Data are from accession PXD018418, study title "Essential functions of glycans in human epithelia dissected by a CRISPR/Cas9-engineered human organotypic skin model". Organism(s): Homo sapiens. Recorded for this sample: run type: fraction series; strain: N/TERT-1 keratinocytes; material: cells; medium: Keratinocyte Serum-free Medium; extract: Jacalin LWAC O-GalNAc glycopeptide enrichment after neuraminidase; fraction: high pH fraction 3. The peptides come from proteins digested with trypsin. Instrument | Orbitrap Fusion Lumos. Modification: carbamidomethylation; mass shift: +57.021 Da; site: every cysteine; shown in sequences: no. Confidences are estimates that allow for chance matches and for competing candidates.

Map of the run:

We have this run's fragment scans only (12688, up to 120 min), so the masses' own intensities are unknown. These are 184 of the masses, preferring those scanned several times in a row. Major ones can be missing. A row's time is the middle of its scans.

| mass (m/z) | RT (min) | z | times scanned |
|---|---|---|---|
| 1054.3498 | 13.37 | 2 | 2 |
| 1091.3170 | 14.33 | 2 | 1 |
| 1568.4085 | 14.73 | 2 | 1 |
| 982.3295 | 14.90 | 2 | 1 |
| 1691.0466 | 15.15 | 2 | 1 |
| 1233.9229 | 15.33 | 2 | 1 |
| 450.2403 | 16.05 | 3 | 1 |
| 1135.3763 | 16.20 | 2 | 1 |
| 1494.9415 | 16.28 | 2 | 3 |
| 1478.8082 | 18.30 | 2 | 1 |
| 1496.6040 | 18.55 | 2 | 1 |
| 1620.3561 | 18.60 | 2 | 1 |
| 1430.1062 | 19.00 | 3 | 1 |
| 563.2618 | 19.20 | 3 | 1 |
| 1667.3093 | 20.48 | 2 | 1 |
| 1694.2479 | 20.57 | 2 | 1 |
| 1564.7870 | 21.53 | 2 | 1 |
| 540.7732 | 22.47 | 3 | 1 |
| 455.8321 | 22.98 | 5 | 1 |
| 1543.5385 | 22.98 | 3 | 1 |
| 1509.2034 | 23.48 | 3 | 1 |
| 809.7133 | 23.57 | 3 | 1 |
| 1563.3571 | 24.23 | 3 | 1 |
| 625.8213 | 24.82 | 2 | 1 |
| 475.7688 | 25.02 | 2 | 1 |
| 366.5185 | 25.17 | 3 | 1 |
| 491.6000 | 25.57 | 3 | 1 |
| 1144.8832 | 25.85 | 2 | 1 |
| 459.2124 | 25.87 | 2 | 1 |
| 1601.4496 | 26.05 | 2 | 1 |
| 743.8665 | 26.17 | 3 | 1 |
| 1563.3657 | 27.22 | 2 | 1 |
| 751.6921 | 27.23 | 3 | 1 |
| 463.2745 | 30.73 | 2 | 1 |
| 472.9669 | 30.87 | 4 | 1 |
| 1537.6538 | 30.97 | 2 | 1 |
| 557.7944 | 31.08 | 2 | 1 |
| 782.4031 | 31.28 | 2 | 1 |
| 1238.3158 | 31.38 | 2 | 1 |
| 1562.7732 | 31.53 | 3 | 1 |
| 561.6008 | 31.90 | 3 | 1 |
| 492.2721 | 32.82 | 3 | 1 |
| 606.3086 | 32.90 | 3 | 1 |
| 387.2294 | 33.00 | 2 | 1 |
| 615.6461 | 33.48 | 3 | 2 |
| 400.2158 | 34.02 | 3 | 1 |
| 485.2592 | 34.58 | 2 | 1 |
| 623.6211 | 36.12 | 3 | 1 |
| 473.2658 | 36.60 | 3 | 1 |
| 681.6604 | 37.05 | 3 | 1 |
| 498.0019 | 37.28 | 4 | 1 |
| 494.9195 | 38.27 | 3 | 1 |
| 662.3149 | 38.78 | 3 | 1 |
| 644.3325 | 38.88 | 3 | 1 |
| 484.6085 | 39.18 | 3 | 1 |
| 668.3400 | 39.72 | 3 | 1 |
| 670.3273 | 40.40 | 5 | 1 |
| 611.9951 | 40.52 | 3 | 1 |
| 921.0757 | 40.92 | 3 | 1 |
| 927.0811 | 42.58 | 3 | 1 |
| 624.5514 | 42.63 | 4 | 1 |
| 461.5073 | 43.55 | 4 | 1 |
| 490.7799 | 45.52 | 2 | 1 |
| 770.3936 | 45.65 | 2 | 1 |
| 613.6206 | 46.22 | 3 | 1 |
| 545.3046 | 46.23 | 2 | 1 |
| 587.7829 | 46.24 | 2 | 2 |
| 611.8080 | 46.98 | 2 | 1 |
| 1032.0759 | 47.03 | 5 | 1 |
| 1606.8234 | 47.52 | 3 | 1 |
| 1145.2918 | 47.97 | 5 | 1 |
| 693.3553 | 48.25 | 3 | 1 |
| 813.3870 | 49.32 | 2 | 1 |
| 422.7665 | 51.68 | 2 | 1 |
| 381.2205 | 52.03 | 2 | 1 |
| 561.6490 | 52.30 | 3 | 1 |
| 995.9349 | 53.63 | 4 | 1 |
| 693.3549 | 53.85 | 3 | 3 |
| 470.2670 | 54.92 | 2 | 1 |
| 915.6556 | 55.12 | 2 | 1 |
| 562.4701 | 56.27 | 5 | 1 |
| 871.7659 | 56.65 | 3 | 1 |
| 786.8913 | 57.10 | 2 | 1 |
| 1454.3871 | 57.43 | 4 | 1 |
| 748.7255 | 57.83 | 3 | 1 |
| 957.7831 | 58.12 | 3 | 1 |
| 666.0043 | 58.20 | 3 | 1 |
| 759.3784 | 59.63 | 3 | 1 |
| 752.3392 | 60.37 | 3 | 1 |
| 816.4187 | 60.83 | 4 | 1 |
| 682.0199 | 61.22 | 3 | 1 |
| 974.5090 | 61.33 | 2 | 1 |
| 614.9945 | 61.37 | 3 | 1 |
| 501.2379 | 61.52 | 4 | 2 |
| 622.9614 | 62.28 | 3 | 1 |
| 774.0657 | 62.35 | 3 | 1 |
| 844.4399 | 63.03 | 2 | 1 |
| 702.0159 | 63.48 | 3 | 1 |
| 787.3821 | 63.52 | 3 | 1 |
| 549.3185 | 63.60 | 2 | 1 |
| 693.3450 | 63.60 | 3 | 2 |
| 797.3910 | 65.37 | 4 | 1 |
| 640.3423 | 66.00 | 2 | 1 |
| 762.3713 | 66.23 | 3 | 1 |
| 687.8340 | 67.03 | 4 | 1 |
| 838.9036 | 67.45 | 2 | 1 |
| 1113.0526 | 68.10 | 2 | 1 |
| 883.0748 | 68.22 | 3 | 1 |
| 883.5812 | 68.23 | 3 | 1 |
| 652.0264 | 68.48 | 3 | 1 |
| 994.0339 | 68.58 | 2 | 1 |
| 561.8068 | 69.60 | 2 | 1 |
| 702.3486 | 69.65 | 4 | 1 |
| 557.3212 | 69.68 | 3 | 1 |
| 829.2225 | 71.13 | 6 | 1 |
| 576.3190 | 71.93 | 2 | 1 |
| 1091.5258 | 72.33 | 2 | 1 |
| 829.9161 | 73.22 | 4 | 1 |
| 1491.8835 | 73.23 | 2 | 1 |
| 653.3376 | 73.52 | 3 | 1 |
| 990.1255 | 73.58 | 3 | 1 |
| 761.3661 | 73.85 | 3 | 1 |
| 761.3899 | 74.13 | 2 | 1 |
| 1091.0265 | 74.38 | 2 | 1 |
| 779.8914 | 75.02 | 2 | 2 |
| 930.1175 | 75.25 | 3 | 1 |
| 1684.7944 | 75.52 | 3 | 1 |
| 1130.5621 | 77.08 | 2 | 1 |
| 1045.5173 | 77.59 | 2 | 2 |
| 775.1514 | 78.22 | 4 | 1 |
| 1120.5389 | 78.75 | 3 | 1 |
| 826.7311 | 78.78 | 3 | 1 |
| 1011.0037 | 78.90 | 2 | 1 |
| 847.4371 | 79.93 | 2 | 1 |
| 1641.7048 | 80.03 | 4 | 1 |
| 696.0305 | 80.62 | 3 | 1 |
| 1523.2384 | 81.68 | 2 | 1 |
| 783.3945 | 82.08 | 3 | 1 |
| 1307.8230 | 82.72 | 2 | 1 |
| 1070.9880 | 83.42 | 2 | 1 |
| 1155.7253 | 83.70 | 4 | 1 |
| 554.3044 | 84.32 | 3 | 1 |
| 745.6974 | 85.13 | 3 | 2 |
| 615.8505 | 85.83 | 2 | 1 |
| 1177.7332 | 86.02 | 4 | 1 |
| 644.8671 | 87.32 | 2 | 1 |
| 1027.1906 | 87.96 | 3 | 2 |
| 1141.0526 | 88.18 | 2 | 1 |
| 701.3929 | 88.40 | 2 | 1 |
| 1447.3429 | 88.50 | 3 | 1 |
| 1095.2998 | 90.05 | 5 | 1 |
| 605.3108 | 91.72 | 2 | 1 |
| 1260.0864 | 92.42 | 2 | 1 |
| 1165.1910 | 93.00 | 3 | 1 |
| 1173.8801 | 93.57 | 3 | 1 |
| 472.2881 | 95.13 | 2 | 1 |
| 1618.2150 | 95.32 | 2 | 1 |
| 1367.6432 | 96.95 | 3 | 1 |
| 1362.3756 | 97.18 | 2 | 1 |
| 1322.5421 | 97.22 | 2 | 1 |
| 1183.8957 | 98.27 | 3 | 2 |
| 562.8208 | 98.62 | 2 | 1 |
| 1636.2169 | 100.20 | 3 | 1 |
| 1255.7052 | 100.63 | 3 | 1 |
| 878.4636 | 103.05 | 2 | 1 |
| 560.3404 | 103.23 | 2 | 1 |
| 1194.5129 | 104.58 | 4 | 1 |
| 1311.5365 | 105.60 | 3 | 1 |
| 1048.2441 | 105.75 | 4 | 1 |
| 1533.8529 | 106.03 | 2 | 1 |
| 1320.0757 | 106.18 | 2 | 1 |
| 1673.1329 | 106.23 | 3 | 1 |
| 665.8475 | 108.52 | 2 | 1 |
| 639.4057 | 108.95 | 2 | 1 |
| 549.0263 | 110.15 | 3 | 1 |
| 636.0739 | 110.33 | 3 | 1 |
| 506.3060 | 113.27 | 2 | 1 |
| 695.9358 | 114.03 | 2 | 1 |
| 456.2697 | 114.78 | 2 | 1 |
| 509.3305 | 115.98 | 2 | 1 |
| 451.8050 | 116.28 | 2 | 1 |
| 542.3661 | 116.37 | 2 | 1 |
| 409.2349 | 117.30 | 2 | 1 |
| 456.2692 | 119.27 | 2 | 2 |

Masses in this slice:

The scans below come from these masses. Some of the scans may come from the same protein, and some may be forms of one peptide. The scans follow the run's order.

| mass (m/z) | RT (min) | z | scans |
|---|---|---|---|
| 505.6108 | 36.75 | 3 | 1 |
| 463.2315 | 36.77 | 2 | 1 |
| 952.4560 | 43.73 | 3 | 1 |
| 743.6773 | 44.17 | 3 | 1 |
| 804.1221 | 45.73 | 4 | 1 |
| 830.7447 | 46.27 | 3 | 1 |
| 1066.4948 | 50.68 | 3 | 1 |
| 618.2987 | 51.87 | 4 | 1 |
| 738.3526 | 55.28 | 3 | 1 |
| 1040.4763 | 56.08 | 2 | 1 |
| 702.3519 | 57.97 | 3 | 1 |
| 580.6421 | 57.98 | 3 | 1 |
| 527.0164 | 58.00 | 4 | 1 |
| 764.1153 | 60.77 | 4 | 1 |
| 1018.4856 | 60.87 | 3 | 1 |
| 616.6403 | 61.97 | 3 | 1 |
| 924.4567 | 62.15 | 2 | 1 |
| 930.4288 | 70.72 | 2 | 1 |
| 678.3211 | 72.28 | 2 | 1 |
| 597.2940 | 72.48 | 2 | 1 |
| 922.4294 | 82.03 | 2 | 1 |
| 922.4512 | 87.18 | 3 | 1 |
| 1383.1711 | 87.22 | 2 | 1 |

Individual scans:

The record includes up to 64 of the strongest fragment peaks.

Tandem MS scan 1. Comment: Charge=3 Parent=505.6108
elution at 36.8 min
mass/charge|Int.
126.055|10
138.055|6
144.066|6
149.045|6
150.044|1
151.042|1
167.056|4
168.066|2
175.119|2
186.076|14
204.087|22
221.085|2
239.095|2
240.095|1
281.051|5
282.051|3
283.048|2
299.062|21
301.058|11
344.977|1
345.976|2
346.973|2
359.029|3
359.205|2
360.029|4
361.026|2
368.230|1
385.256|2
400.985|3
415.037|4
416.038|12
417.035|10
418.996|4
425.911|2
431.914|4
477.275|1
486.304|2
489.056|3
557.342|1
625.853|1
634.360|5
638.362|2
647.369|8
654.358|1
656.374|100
Match: RTTPPTTATPIR with O-linked sugar of composition HexNAc1 (+203.079 Da) (unlocalised) 0.90
Peak labels: {"y1": 175.119, "y3": 385.256, "y4": 486.304, "y5": 557.342, "y9(2+)": 477.275, "b3": 359.205, "b6": 654.358, "y3-17": 368.230, "HexNAc fragment oxonium": 138.055, "HexNAc fragment oxonium": 144.066, "HexNAc-2H2O oxonium": 168.066, "HexNAc-H2O oxonium": 186.076, "HexNAc oxonium": 204.087, "Y0(2+)": 656.374}

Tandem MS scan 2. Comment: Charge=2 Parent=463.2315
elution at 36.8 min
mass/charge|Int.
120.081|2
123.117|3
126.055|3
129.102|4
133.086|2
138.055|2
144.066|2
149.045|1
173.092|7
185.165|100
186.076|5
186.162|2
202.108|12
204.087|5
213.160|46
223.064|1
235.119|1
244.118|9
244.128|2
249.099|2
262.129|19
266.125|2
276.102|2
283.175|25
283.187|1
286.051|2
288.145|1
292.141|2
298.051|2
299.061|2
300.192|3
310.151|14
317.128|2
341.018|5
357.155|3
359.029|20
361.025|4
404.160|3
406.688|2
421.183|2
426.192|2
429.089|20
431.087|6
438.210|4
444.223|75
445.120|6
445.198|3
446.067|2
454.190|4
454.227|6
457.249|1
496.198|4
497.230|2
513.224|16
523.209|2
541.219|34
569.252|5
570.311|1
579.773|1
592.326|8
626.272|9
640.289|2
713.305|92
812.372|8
Match: LVSGMQHPG 0.99
Peak labels: {"y2": 173.092, "y3": 310.151, "y4": 438.210, "y5": 569.252, "y6": 626.272, "y7": 713.305, "y7(2+)": 357.155, "y8": 812.372, "y8(2+)": 406.688, "b2": 213.160, "b3": 300.192, "y3-18": 292.141, "y4-17": 421.183, "a2": 185.165, "prec-18(2+)": 454.227, "internal HP": 235.119, "internal VSG": 244.128, "internal QH": 266.125, "internal SGM": 276.102, "internal GMQ": 317.128, "internal SGMQ": 404.160, "internal GMQH": 454.190}

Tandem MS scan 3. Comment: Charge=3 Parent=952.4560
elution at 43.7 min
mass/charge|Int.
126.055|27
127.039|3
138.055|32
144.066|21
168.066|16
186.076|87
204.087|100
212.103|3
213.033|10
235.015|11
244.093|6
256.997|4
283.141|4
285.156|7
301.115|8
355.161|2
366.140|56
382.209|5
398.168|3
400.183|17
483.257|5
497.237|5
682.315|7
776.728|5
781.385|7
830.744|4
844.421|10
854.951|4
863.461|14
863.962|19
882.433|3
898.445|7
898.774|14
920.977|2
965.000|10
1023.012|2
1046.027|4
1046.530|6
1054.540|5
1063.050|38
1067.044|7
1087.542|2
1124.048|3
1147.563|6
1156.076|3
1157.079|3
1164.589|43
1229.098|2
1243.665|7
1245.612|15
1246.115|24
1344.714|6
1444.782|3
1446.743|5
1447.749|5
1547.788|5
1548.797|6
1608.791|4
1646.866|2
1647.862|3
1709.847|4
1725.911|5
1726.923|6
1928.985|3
Match: no confident match

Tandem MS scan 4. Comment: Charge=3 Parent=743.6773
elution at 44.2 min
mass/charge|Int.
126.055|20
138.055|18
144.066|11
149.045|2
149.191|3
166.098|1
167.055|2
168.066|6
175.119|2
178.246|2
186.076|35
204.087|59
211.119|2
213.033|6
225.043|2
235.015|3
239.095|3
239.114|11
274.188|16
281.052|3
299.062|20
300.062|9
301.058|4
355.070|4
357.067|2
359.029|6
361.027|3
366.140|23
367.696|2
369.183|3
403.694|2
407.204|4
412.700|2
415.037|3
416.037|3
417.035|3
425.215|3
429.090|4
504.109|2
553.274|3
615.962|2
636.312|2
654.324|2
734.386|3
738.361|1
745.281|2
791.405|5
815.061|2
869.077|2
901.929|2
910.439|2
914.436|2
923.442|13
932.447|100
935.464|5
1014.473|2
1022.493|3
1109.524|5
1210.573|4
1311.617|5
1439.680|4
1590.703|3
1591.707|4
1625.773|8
Match: HTSVQTTSSGSGPFTDVR, carrying O-linked sugar of composition HexNAc1Hex1 (+365.132 Da) at an undetermined site 0.90
Peak labels: {"y1": 175.119, "y2": 274.188, "y6": 734.386, "y6(2+)": 367.696, "y7": 791.405, "y9": 935.464, "y10": 1022.493, "y11": 1109.524, "y12": 1210.573, "y13": 1311.617, "y14": 1439.680, "y16": 1625.773, "b2": 239.114, "b4": 425.215, "b5": 553.274, "b6": 654.324, "b16": 1590.703, "b4-18": 407.204, "b6-18": 636.312, "b7-18(2+)": 369.183, "b8-18(2+)": 412.700, "a2": 211.119, "HexNAc fragment oxonium": 138.055, "HexNAc fragment oxonium": 144.066, "HexNAc-2H2O oxonium": 168.066, "HexNAc-H2O oxonium": 186.076, "HexNAc oxonium": 204.087, "HexHexNAc oxonium": 366.140, "Y0(2+)": 932.447, "b16 M+1": 1591.707}

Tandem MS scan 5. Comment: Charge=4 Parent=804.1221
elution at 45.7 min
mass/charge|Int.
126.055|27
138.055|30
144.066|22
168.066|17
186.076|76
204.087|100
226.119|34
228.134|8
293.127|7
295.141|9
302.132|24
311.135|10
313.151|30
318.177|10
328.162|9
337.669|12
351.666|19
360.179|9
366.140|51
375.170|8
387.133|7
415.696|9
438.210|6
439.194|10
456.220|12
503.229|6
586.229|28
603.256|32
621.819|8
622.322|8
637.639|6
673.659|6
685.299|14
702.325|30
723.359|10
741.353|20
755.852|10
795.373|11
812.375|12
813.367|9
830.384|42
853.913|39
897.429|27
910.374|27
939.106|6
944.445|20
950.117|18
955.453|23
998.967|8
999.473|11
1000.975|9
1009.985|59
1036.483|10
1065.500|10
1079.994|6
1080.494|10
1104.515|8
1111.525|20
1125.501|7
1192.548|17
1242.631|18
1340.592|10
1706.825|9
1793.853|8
Match: QAQQM[Oxidation]VQPQSPVAVSQSKPGCYDNGK, carrying O-linked sugar of composition HexNAc1Hex1 (+365.132 Da) at an undetermined site 0.90
Peak labels: {"y3": 318.177, "y8": 910.374, "y10": 1125.501, "y12": 1340.592, "y14(2+)": 755.852, "y16": 1706.825, "y16(2+)": 853.913, "y17": 1793.853, "y17(2+)": 897.429, "y19(2+)": 1009.985, "y19(3+)": 673.659, "b3": 328.162, "b4": 456.220, "b5": 603.256, "b6": 702.325, "b7": 830.384, "y19-18(2+)": 1000.975, "y20-17(2+)": 1065.500, "b3-17": 311.135, "b4-18": 438.210, "b4-17": 439.194, "b5-17": 586.229, "b6-17": 685.299, "b7-18": 812.375, "HexNAc fragment oxonium": 138.055, "HexNAc fragment oxonium": 144.066, "HexNAc-2H2O oxonium": 168.066, "HexNAc-H2O oxonium": 186.076, "HexNAc oxonium": 204.087, "HexHexNAc oxonium": 366.140, "Y0(3+)": 950.117, "internal QP": 226.119, "internal VQ": 228.134, "internal PQS-18": 295.141, "internal PQS": 313.151, "internal QM[Oxidation]V": 375.170, "internal QQM[Oxidation]V": 503.229}

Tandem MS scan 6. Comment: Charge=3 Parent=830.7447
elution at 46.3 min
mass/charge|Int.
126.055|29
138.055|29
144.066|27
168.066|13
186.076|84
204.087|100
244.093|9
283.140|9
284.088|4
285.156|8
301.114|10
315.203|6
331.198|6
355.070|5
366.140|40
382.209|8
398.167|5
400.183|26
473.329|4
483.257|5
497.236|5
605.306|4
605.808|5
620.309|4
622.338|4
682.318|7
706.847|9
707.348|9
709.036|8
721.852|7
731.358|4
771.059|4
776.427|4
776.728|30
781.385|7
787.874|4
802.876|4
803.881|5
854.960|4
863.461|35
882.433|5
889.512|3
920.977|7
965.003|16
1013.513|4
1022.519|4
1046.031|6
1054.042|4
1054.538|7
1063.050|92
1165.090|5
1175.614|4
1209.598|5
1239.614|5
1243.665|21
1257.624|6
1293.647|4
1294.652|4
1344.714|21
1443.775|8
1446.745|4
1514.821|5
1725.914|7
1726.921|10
Match: VGQDPNAVTPEQLTTSRPSK with O-linked sugar of composition HexNAc1Hex1 (+365.132 Da); the site is not settled 0.90
Peak labels: {"y3": 331.198, "y7": 776.427, "y8": 889.512, "y11": 1243.665, "y11(2+)": 622.338, "y12": 1344.714, "y13": 1443.775, "y14": 1514.821, "y16": 1725.914, "y16(2+)": 863.461, "y17(2+)": 920.977, "y19(2+)": 1013.513, "b3": 285.156, "b4": 400.183, "b5": 497.236, "b7": 682.318, "b8": 781.385, "b9": 882.433, "HexNAc fragment oxonium": 138.055, "HexNAc fragment oxonium": 144.066, "HexNAc-2H2O oxonium": 168.066, "HexNAc-H2O oxonium": 186.076, "HexNAc oxonium": 204.087, "HexHexNAc oxonium": 366.140, "Y0(3+)": 709.036, "Y1(3+)": 776.728, "Y0(2+)": 1063.050, "internal QD": 244.093, "internal PNA": 283.140, "internal GQD": 301.114, "internal PNAV": 382.209, "internal GQDP": 398.167, "internal PNAVT": 483.257, "y16 M+1": 1726.921}

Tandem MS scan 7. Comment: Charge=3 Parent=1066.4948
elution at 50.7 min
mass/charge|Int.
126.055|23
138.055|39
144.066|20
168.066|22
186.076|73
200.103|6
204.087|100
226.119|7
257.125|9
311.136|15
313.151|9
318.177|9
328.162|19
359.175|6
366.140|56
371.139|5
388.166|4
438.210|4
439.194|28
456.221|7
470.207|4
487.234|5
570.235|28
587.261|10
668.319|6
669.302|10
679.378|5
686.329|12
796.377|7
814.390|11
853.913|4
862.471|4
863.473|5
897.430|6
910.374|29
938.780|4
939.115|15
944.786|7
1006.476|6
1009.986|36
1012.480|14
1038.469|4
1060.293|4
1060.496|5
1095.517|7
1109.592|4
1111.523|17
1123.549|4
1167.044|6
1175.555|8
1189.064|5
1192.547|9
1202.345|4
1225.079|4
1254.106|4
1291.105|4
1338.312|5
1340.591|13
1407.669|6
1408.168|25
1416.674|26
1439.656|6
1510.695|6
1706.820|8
Match: QAQQMVQPQSPVAVSQSKPGCYDNGK, carrying O-linked sugar of composition HexNAc1Hex1 (+365.132 Da) at an undetermined site 0.90
Peak labels: {"y3": 318.177, "y8": 910.374, "y9": 1038.469, "y12": 1340.591, "y13": 1439.656, "y14": 1510.695, "y16": 1706.820, "y16(2+)": 853.913, "y17(2+)": 897.430, "y19(2+)": 1009.986, "y21(2+)": 1123.549, "y22(2+)": 1189.064, "b2": 200.103, "b3": 328.162, "b4": 456.221, "b5": 587.261, "b6": 686.329, "b7": 814.390, "b3-17": 311.136, "b4-18": 438.210, "b4-17": 439.194, "b5-17": 570.235, "b6-18": 668.319, "b6-17": 669.302, "b7-18": 796.377, "HexNAc fragment oxonium": 138.055, "HexNAc fragment oxonium": 144.066, "HexNAc-2H2O oxonium": 168.066, "HexNAc-H2O oxonium": 186.076, "HexNAc oxonium": 204.087, "HexHexNAc oxonium": 366.140, "Y0(3+)": 944.786, "Y1(3+)": 1012.480, "Y0(2+)": 1416.674, "internal QP": 226.119, "internal QQ": 257.125, "internal PQS": 313.151, "internal QMV": 359.175, "internal QQM": 388.166, "internal QQMV": 487.234}

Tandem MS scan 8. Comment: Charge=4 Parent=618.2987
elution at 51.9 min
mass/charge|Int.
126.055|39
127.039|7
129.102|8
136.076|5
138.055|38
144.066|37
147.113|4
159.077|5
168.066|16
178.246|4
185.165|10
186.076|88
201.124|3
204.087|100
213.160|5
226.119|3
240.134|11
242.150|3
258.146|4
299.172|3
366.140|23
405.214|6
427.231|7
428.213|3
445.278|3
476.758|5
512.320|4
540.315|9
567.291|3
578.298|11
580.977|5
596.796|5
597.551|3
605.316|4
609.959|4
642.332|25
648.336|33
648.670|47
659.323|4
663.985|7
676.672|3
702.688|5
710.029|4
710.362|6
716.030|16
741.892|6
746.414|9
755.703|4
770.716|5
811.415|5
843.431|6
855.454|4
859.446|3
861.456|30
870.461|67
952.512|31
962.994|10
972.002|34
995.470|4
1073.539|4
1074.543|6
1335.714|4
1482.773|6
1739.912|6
Match: not identified

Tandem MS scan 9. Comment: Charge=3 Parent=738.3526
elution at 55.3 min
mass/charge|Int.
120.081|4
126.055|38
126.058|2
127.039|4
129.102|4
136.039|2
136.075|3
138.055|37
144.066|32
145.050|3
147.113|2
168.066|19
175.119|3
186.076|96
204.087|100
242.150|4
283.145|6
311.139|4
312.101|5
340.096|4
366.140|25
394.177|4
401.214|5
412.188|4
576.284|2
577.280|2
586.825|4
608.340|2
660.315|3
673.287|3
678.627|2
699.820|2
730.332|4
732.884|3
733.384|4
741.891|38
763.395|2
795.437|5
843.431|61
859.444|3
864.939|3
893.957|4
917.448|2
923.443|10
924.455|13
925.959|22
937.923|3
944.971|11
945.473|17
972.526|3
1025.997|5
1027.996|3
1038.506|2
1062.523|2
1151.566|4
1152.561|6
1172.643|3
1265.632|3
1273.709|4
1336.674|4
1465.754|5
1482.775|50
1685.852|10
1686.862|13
Match: FYT[Glycan:O-HexNAc2Hex2]VINHYNLAK 0.90
Peak labels: {"y1": 147.113, "y5": 608.340, "y7": 859.444, "y8": 972.526, "y10": 1172.643, "y10(2+)": 586.825, "b2": 311.139, "b3": 412.188, "b8": 1038.506, "b10": 1265.632, "b11": 1336.674, "y1-18": 129.102, "b3-18": 394.177, "a2": 283.145, "HexNAc fragment oxonium": 138.055, "HexNAc fragment oxonium": 144.066, "HexNAc-2H2O oxonium": 168.066, "HexNAc-H2O oxonium": 186.076, "HexNAc oxonium": 204.087, "HexHexNAc oxonium": 366.140, "Y0(2+)": 741.891, "Y1(2+)": 843.431, "Y0": 1482.775, "Y1": 1685.852, "immonium F": 120.081, "immonium Y": 136.075, "Y1 M+1": 1686.862}

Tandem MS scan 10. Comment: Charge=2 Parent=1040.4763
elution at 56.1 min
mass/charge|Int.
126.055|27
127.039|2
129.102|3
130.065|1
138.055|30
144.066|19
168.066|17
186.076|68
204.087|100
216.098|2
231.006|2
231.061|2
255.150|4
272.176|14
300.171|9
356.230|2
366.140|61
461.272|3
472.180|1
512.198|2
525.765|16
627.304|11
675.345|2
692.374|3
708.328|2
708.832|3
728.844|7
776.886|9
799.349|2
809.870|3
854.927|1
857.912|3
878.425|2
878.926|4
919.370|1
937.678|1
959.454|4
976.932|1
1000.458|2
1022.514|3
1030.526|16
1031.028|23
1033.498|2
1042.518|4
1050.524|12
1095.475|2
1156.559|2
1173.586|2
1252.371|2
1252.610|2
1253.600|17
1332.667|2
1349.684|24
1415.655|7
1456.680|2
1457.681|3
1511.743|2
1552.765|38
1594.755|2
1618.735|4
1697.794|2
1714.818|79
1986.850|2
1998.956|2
Match: unidentified

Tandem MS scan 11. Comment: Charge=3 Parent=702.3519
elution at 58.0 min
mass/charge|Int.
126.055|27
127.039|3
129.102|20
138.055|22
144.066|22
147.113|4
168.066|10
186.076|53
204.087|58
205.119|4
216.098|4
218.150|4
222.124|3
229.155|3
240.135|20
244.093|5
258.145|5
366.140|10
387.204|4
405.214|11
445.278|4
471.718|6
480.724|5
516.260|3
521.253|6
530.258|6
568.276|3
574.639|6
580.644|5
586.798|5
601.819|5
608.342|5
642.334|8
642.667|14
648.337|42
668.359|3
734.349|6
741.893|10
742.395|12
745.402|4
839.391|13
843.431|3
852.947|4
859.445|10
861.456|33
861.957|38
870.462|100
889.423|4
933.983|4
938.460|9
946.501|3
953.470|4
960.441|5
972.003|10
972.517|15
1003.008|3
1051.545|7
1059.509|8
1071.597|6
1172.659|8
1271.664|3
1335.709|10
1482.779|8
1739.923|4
Match: EKFYT[Glycan:O-HexNAc1Hex1]VINHYNLAK 0.90
Peak labels: {"y1": 147.113, "y2": 218.150, "y4": 445.278, "y5": 608.342, "y6": 745.402, "y7": 859.445, "y9": 1071.597, "y11": 1335.709, "y11(2+)": 668.359, "y12": 1482.779, "y12(2+)": 741.893, "b2": 258.145, "b3": 405.214, "b4": 568.276, "y1-18": 129.102, "b2-18": 240.135, "b3-18": 387.204, "HexNAc fragment oxonium": 138.055, "HexNAc fragment oxonium": 144.066, "HexNAc-2H2O oxonium": 168.066, "HexNAc-H2O oxonium": 186.076, "HexNAc oxonium": 204.087, "HexHexNAc oxonium": 366.140, "Y0(3+)": 580.644, "Y0(2+)": 870.462, "Y1(2+)": 972.003, "Y0": 1739.923, "y12(2+) M+1": 742.395}

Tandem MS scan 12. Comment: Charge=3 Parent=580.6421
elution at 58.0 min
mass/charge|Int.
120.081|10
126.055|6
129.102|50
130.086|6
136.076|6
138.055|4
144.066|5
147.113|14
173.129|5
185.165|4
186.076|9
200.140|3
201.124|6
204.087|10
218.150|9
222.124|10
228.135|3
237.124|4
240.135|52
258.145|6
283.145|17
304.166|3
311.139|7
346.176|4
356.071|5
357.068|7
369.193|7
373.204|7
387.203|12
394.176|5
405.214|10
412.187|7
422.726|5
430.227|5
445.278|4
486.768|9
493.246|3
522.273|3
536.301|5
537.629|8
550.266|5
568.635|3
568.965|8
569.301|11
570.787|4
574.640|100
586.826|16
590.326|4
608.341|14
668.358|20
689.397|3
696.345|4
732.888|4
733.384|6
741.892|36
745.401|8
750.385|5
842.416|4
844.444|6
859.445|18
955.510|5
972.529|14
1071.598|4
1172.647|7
Match: EKFYTVINHYNLAK 0.99
Peak labels: {"y1": 147.113, "y2": 218.150, "y4": 445.278, "y5": 608.341, "y6": 745.401, "y6(2+)": 373.204, "y7": 859.445, "y7(2+)": 430.227, "y8": 972.529, "y8(2+)": 486.768, "y9": 1071.598, "y9(2+)": 536.301, "y10": 1172.647, "y10(2+)": 586.826, "y11(2+)": 668.358, "y12(2+)": 741.892, "y13(3+)": 537.629, "b2": 258.145, "b3": 405.214, "y1-18": 129.102, "y1-17": 130.086, "y2-18": 200.140, "y2-17": 201.124, "y7-17": 842.416, "y8-17": 955.510, "y12-18(2+)": 732.888, "y12-17(2+)": 733.384, "b2-18": 240.135, "b3-18": 387.203, "b4-18": 550.266, "b6-18": 750.385, "b11-18(2+)": 696.345, "prec-18(3+)": 574.640, "internal IN": 228.135, "internal FY-28": 283.145, "internal FY": 311.139, "internal FYT-18": 394.176, "internal FYT": 412.187, "immonium F": 120.081, "immonium Y": 136.076}

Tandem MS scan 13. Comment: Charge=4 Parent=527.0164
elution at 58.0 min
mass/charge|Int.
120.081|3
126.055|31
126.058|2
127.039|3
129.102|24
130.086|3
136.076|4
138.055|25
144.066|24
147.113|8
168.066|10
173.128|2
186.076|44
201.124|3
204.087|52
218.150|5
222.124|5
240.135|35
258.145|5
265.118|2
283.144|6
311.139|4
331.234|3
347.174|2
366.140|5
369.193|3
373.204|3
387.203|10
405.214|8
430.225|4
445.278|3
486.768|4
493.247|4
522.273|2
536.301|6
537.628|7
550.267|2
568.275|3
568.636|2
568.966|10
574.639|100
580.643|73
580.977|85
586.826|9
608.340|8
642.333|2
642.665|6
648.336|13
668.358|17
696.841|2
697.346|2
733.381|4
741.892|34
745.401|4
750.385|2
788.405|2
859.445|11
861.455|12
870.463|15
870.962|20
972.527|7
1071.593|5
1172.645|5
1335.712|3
Match: EKFYT[Glycan:O-HexNAc1Hex1]VINHYNLAK 0.90
Peak labels: {"y1": 147.113, "y2": 218.150, "y3": 331.234, "y4": 445.278, "y5": 608.340, "y6": 745.401, "y6(2+)": 373.204, "y7": 859.445, "y7(2+)": 430.225, "y8": 972.527, "y8(2+)": 486.768, "y9": 1071.593, "y9(2+)": 536.301, "y10": 1172.645, "y10(2+)": 586.826, "y11": 1335.712, "y11(2+)": 668.358, "y12(2+)": 741.892, "y13(3+)": 537.628, "b2": 258.145, "b3": 405.214, "b4": 568.275, "y1-18": 129.102, "y1-17": 130.086, "y2-17": 201.124, "y12-17(2+)": 733.381, "b2-18": 240.135, "b3-18": 387.203, "b4-18": 550.267, "b6-18": 750.385, "b11-17(2+)": 696.841, "b13-18(2+)": 788.405, "HexNAc fragment oxonium": 138.055, "HexNAc fragment oxonium": 144.066, "HexNAc-2H2O oxonium": 168.066, "HexNAc-H2O oxonium": 186.076, "HexNAc oxonium": 204.087, "HexHexNAc oxonium": 366.140, "Y0(3+)": 580.643, "Y0(2+)": 870.463, "internal YT": 265.118, "internal FY-28": 283.144, "internal FY": 311.139, "immonium F": 120.081, "immonium Y": 136.076, "Y0(3+) M+1": 580.977, "b11-17(2+) M+1": 697.346, "Y0(2+) M+1": 870.962}

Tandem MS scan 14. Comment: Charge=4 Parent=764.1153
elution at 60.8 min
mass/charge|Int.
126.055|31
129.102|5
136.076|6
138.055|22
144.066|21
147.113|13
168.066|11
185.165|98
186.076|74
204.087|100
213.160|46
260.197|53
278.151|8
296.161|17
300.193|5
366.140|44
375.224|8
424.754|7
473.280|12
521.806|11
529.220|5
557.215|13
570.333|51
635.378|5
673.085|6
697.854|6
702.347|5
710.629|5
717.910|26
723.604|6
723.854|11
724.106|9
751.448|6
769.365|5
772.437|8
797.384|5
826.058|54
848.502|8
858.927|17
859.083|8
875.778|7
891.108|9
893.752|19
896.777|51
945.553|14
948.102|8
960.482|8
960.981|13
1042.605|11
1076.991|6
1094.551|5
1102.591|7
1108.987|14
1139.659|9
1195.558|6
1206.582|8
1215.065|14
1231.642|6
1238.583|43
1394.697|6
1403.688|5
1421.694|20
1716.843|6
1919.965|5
Match: LVSGM[Oxidation]QHPGSAGGVYETTQHFIDIK + O-linked sugar of composition HexNAc1Hex1 (+365.132 Da) (site open) 0.90
Peak labels: {"y1": 147.113, "y2": 260.197, "y3": 375.224, "y5": 635.378, "y6": 772.437, "y9": 1102.591, "y10": 1231.642, "y11": 1394.697, "y11(2+)": 697.854, "y18": 1919.965, "y18(2+)": 960.482, "y23(2+)": 1238.583, "y23(3+)": 826.058, "y24(3+)": 859.083, "b2": 213.160, "b3": 300.193, "b7": 769.365, "b13": 1195.558, "b23(2+)": 1215.065, "y1-18": 129.102, "y23-64(2+)": 1206.582, "a2": 185.165, "HexNAc fragment oxonium": 138.055, "HexNAc fragment oxonium": 144.066, "HexNAc-2H2O oxonium": 168.066, "HexNAc-H2O oxonium": 186.076, "HexNAc oxonium": 204.087, "HexHexNAc oxonium": 366.140, "Y1(4+)": 723.604, "Y0(3+)": 896.777, "immonium Y": 136.076, "Y1(4+) M+1": 723.854, "Y1(4+) M+2": 724.106, "y18(2+) M+1": 960.981}

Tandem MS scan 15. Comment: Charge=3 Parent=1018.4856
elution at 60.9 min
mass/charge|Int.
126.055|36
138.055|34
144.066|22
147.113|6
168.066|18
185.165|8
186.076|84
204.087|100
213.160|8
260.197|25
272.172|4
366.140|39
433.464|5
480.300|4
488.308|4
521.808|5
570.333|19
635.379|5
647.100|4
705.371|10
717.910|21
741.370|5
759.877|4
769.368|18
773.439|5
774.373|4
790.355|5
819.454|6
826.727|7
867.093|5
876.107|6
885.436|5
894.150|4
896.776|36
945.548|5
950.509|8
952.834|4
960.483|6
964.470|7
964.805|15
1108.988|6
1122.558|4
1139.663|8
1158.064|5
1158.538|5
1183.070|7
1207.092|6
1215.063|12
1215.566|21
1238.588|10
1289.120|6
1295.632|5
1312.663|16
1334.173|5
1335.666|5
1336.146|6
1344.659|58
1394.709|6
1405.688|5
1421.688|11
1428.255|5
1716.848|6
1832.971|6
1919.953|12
Match: none found

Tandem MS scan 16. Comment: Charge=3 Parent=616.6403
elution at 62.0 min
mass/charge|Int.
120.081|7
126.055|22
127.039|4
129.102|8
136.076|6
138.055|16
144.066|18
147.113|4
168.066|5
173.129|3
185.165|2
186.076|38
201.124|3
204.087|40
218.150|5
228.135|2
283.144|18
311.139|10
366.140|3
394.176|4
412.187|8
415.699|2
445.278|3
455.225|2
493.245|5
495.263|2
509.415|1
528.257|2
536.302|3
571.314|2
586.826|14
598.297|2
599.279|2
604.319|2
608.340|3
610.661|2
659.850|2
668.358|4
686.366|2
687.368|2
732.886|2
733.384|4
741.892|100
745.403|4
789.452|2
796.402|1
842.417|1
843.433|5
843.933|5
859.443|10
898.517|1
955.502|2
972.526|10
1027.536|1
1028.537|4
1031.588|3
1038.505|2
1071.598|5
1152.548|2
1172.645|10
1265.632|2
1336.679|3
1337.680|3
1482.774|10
Match: FYT[Glycan:O-HexNAc1Hex1]VINHYNLAK 0.90
Peak labels: {"y1": 147.113, "y2": 218.150, "y4": 445.278, "y5": 608.340, "y6": 745.403, "y7": 859.443, "y8": 972.526, "y9": 1071.598, "y9(2+)": 536.302, "y10": 1172.645, "y10(2+)": 586.826, "y11(2+)": 668.358, "b2": 311.139, "b3": 412.187, "b8": 1038.505, "b9": 1152.548, "b10": 1265.632, "b11": 1336.679, "y1-18": 129.102, "y2-17": 201.124, "y7-17": 842.417, "y8-17": 955.502, "y11-17(2+)": 659.850, "b3-18": 394.176, "b4-18": 493.245, "a2": 283.144, "HexNAc fragment oxonium": 138.055, "HexNAc fragment oxonium": 144.066, "HexNAc-2H2O oxonium": 168.066, "HexNAc-H2O oxonium": 186.076, "HexNAc oxonium": 204.087, "HexHexNAc oxonium": 366.140, "Y0(2+)": 741.892, "Y1(2+)": 843.433, "Y0": 1482.774, "internal IN": 228.135, "internal INHY": 528.257, "immonium F": 120.081, "immonium Y": 136.076, "Y1(2+) M+1": 843.933, "b11 M+1": 1337.680}

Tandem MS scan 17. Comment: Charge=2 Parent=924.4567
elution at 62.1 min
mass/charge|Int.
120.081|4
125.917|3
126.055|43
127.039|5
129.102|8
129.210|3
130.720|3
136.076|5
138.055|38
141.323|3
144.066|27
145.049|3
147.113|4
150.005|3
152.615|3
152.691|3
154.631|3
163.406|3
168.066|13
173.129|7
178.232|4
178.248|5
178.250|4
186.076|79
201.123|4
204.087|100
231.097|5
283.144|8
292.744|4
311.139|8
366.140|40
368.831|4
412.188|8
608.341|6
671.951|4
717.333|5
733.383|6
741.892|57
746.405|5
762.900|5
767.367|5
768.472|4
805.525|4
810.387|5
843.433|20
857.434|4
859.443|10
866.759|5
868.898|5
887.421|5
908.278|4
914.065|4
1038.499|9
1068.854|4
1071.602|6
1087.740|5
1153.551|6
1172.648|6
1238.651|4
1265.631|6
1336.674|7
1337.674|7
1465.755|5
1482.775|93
Match: FYT[Glycan:O-HexNAc1Hex1]VINHYNLAK 0.90
Peak labels: {"y1": 147.113, "y5": 608.341, "y7": 859.443, "y9": 1071.602, "y10": 1172.648, "b2": 311.139, "b3": 412.188, "b8": 1038.499, "b10": 1265.631, "b11": 1336.674, "y1-18": 129.102, "y2-17": 201.123, "b7-18": 857.434, "a2": 283.144, "HexNAc fragment oxonium": 138.055, "HexNAc fragment oxonium": 144.066, "HexNAc-2H2O oxonium": 168.066, "HexNAc-H2O oxonium": 186.076, "HexNAc oxonium": 204.087, "HexHexNAc oxonium": 366.140, "Y0(2+)": 741.892, "Y1(2+)": 843.433, "Y0": 1482.775, "immonium F": 120.081, "immonium Y": 136.076, "b11 M+1": 1337.674}

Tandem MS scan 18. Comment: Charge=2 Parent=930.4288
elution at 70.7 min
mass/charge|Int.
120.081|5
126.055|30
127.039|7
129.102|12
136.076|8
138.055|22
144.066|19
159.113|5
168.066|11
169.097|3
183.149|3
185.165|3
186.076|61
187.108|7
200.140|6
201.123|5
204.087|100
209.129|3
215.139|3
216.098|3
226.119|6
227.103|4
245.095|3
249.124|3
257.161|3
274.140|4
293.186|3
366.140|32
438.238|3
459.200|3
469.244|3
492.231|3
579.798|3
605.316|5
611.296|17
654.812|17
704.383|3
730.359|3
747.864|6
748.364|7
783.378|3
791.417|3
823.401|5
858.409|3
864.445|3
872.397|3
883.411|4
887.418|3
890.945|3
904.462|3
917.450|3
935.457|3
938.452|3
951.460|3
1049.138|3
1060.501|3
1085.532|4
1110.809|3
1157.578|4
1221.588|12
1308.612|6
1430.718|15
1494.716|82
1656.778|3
Match: SVSPWM[Oxidation]SVLSEEK and O-linked sugar of composition HexNAc1Hex1 (+365.132 Da), position not fixed by the fragments 0.90
Peak labels: {"y4": 492.231, "y5": 605.316, "y6": 704.383, "y7": 791.417, "y8": 938.452, "y10": 1221.588, "y10(2+)": 611.296, "y11": 1308.612, "y11(2+)": 654.812, "b2": 187.108, "b3": 274.140, "y1-18": 129.102, "y10-64": 1157.578, "b2-18": 169.097, "b8-18": 872.397, "a2": 159.113, "HexNAc fragment oxonium": 138.055, "HexNAc fragment oxonium": 144.066, "HexNAc-2H2O oxonium": 168.066, "HexNAc-H2O oxonium": 186.076, "HexNAc oxonium": 204.087, "HexHexNAc oxonium": 366.140, "Y0(2+)": 747.864, "Y0": 1494.716, "internal LS": 201.123, "internal PWM[Oxidation]SVL": 730.359, "Y0(2+) M+1": 748.364}

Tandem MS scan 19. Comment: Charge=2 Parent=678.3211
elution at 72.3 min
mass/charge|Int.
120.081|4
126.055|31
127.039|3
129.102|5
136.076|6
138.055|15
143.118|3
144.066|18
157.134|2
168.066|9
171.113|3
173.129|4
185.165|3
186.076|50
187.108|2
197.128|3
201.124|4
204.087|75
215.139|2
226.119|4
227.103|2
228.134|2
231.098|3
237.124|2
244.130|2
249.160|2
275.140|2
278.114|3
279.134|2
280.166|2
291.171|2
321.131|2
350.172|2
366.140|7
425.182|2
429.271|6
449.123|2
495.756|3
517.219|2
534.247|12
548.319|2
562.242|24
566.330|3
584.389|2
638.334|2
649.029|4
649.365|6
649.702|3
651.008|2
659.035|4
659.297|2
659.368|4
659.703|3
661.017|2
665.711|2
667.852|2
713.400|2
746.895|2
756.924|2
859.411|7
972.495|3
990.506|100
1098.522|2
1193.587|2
Match: YNFHPS[Glycan:O-HexNAc1Hex1]LL 0.90
Peak labels: {"y4": 429.271, "y5": 566.330, "y6": 713.400, "b2": 278.114, "b3": 425.182, "b4": 562.242, "b5": 659.297, "b7": 859.411, "y5-18": 548.319, "a4": 534.247, "HexNAc fragment oxonium": 138.055, "HexNAc fragment oxonium": 144.066, "HexNAc-2H2O oxonium": 168.066, "HexNAc-H2O oxonium": 186.076, "HexNAc oxonium": 204.087, "HexHexNAc oxonium": 366.140, "Y0(2+)": 495.756, "Y0": 990.506, "Y1": 1193.587, "internal SL-28": 173.129, "internal SL": 201.124, "immonium F": 120.081, "immonium Y": 136.076}

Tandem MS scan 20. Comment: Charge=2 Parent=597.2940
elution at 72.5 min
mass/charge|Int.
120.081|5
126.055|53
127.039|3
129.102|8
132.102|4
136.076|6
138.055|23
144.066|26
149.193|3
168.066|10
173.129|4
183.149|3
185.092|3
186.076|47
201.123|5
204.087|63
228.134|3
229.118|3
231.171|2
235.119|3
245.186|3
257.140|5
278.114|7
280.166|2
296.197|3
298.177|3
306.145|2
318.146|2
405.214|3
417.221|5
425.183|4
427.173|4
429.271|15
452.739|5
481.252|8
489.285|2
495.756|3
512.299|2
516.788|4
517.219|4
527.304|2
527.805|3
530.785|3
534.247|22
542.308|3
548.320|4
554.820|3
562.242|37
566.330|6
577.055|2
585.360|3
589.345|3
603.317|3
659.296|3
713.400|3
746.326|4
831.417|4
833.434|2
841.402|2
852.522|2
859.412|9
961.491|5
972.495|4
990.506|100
Match: YNFHPS[Glycan:O-HexNAc1]LL 0.90
Peak labels: {"y1": 132.102, "y2": 245.186, "y4": 429.271, "y5": 566.330, "y6": 713.400, "b2": 278.114, "b3": 425.183, "b4": 562.242, "b5": 659.296, "b6": 746.326, "b7": 859.412, "y5-18": 548.320, "b7-18": 841.402, "a4": 534.247, "a7": 831.417, "HexNAc fragment oxonium": 138.055, "HexNAc fragment oxonium": 144.066, "HexNAc-2H2O oxonium": 168.066, "HexNAc-H2O oxonium": 186.076, "HexNAc oxonium": 204.087, "Y0(2+)": 495.756, "Y0": 990.506, "internal SL-28": 173.129, "internal PS": 185.092, "internal SL": 201.123, "internal HP": 235.119, "internal PSL-18": 280.166, "internal PSL": 298.177, "immonium F": 120.081, "immonium Y": 136.076}

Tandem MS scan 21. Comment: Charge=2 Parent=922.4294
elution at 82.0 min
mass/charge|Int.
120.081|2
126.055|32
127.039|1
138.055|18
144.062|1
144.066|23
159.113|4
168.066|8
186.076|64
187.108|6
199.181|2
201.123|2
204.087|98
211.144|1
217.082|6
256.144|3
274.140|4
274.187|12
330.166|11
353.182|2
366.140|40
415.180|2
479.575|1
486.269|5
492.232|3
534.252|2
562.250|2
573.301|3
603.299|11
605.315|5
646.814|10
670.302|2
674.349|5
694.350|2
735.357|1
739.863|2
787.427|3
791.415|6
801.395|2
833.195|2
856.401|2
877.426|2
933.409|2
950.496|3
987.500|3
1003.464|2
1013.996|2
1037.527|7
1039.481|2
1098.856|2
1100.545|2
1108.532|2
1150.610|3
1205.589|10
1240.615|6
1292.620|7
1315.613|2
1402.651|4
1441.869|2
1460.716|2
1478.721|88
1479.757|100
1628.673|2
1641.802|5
Match: SVSPWMSVLSEEK with O-linked sugar of composition HexNAc1Hex1 (+365.132 Da); the site is not settled 0.90
Peak labels: {"y4": 492.232, "y5": 605.315, "y7": 791.415, "y9": 1108.532, "y10": 1205.589, "y10(2+)": 603.299, "y11": 1292.620, "y11(2+)": 646.814, "b2": 187.108, "b3": 274.140, "b9": 987.500, "b4-18": 353.182, "b6-18": 670.302, "b8-18": 856.401, "a2": 159.113, "HexNAc fragment oxonium": 138.055, "HexNAc fragment oxonium": 144.066, "HexNAc-2H2O oxonium": 168.066, "HexNAc-H2O oxonium": 186.076, "HexNAc oxonium": 204.087, "HexHexNAc oxonium": 366.140, "Y0(2+)": 739.863, "Y0": 1478.721, "internal LS": 201.123, "internal SE": 217.082, "internal LSE": 330.166, "internal PWM": 415.180}

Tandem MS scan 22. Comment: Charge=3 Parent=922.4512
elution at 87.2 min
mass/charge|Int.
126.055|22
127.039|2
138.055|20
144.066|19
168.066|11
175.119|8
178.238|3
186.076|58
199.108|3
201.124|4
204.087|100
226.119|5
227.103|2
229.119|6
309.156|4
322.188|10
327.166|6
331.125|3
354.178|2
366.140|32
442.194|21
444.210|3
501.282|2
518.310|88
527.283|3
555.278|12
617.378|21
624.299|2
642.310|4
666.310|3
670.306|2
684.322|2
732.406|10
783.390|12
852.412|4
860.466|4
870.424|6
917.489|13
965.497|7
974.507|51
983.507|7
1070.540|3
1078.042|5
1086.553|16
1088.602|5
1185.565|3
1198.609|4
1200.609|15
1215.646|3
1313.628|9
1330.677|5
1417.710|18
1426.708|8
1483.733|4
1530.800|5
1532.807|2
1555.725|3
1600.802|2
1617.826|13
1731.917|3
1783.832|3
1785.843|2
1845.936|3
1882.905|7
Match: VEPTQDISISDQLGGQDVPVFR with O-linked sugar of composition HexNAc1Hex1 (+365.132 Da); the site is not settled 0.90
Peak labels: {"y1": 175.119, "y2": 322.188, "y4": 518.310, "y5": 617.378, "y6": 732.406, "y7": 860.466, "y8": 917.489, "y9": 974.507, "y11": 1215.646, "y12": 1330.677, "y13": 1417.710, "y14": 1530.800, "y15": 1617.826, "y17": 1845.936, "y20(2+)": 1086.553, "b2": 229.119, "b5": 555.278, "b6": 670.306, "b7": 783.390, "b8": 870.424, "b9": 983.507, "b10": 1070.540, "b11": 1185.565, "b12": 1313.628, "b13": 1426.708, "b14": 1483.733, "b17": 1783.832, "b18": 1882.905, "y4-17": 501.282, "y15-17": 1600.802, "y20-17(2+)": 1078.042, "b8-18": 852.412, "b9-18": 965.497, "a2": 201.124, "a5": 527.283, "a6": 642.310, "HexNAc fragment oxonium": 138.055, "HexNAc fragment oxonium": 144.066, "HexNAc-2H2O oxonium": 168.066, "HexNAc-H2O oxonium": 186.076, "HexNAc oxonium": 204.087, "HexHexNAc oxonium": 366.140, "Y0(2+)": 1200.609, "internal PT": 199.108, "internal EP": 227.103, "internal PTQ-18": 309.156, "internal PTQ": 327.166, "internal SDQ": 331.125, "internal PTQD": 442.194, "internal QDIS": 444.210}

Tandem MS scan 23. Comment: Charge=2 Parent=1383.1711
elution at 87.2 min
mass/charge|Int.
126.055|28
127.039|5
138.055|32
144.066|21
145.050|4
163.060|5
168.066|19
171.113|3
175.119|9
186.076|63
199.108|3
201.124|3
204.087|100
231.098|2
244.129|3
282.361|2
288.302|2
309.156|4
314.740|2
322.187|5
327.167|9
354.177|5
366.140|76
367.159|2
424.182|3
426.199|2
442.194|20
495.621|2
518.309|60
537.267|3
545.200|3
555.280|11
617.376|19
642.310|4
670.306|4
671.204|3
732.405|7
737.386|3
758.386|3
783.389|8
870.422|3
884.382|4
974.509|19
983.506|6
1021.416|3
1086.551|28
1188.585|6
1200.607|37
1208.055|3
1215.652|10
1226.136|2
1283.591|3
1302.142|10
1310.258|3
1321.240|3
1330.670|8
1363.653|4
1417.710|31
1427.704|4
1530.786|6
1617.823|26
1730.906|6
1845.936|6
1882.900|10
Match: VEPTQDISISDQLGGQDVPVFR and O-linked sugar of composition HexNAc1Hex1 (+365.132 Da), position not fixed by the fragments 0.90
Peak labels: {"y1": 175.119, "y2": 322.187, "y4": 518.309, "y5": 617.376, "y6": 732.405, "y9": 974.509, "y11": 1215.652, "y12": 1330.670, "y13": 1417.710, "y14": 1530.786, "y15": 1617.823, "y16": 1730.906, "y17": 1845.936, "y20(2+)": 1086.551, "b5": 555.280, "b6": 670.306, "b7": 783.389, "b8": 870.422, "b9": 983.506, "b18": 1882.900, "b5-18": 537.267, "a2": 201.124, "a6": 642.310, "HexNAc fragment oxonium": 138.055, "HexNAc fragment oxonium": 144.066, "HexNAc-2H2O oxonium": 168.066, "HexNAc-H2O oxonium": 186.076, "HexNAc oxonium": 204.087, "HexHexNAc oxonium": 366.140, "Y0(2+)": 1200.607, "Y1(2+)": 1302.142, "internal LG": 171.113, "internal PT": 199.108, "internal PTQ-18": 309.156, "internal PTQ": 327.167, "internal PTQD": 442.194}

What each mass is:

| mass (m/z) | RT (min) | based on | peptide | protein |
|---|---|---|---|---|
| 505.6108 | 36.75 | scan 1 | RTTPPTTATPIR plus O-linked sugar of composition HexNAc1 (+203.079 Da), site not determined | FN1 |
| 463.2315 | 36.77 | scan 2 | LVSGMQHPG | LMAN1 |
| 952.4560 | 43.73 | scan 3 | no label | - |
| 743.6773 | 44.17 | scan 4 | HTSVQTTSSGSGPFTDVR with O-linked sugar of composition HexNAc1Hex1 (+365.132 Da) (unlocalised) | FN1 |
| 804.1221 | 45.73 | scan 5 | QAQQM[Oxidation]VQPQSPVAVSQSKPGCYDNGK with O-linked sugar of composition HexNAc1Hex1 (+365.132 Da); the site is not settled | FN1 |
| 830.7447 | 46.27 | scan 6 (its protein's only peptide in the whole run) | VGQDPNAVTPEQLTTSRPSK with O-linked sugar of composition HexNAc1Hex1 (+365.132 Da) (unlocalised) | EFNB1 (rests on one peptide) |
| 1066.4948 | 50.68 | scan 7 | QAQQMVQPQSPVAVSQSKPGCYDNGK with O-linked sugar of composition HexNAc1Hex1 (+365.132 Da) (unlocalised) | FN1 |
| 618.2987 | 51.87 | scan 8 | no label | - |
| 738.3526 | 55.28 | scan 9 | FYT[Glycan:O-HexNAc2Hex2]VINHYNLAK | NSG1 |
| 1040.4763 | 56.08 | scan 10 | no label | - |
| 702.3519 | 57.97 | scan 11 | EKFYT[Glycan:O-HexNAc1Hex1]VINHYNLAK | NSG1 |
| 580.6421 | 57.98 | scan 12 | EKFYTVINHYNLAK | NSG1 |
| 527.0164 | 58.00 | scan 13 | EKFYT[Glycan:O-HexNAc1Hex1]VINHYNLAK | NSG1 |
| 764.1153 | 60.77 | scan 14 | LVSGM[Oxidation]QHPGSAGGVYETTQHFIDIK, carrying O-linked sugar of composition HexNAc1Hex1 (+365.132 Da) at an undetermined site | LMAN1 |
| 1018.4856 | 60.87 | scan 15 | no label | - |
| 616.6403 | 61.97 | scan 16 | FYT[Glycan:O-HexNAc1Hex1]VINHYNLAK | NSG1 |
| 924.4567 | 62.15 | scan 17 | FYT[Glycan:O-HexNAc1Hex1]VINHYNLAK | NSG1 |
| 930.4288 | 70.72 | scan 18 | SVSPWM[Oxidation]SVLSEEK with O-linked sugar of composition HexNAc1Hex1 (+365.132 Da); the site is not settled | NSG1 |
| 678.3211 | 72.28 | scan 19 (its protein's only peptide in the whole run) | YNFHPS[Glycan:O-HexNAc1Hex1]LL | PGAP4 (rests on one peptide) |
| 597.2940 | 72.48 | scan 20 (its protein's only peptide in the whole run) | YNFHPS[Glycan:O-HexNAc1]LL | PGAP4 (rests on one peptide) |
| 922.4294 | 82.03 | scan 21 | SVSPWMSVLSEEK + O-linked sugar of composition HexNAc1Hex1 (+365.132 Da) (site open) | NSG1 |
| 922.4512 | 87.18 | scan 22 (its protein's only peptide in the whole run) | VEPTQDISISDQLGGQDVPVFR with O-linked sugar of composition HexNAc1Hex1 (+365.132 Da); the site is not settled | MFSD12 (rests on one peptide) |
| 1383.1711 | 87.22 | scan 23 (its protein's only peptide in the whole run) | VEPTQDISISDQLGGQDVPVFR plus O-linked sugar of composition HexNAc1Hex1 (+365.132 Da), site not determined | MFSD12 (rests on one peptide) |

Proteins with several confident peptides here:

- Scans 1, 4, 5 and 7: 3 peptides of Fibronectin (FN1, P02751). These scans cover residues 32-57, 273-290 and 2150-2161 of its 2477 residues.
- Scans 2 and 14: 2 peptides of Protein ERGIC-53 (LMAN1, P49257). These scans cover residues 416-440 of its 510 residues.
- Scans 9, 11, 12, 13, 16, 17, 18 and 21: 3 peptides of Neuronal vesicle trafficking-associated protein 1 (NSG1, P42857). These scans cover residues 141-154 and 160-172 of its 185 residues.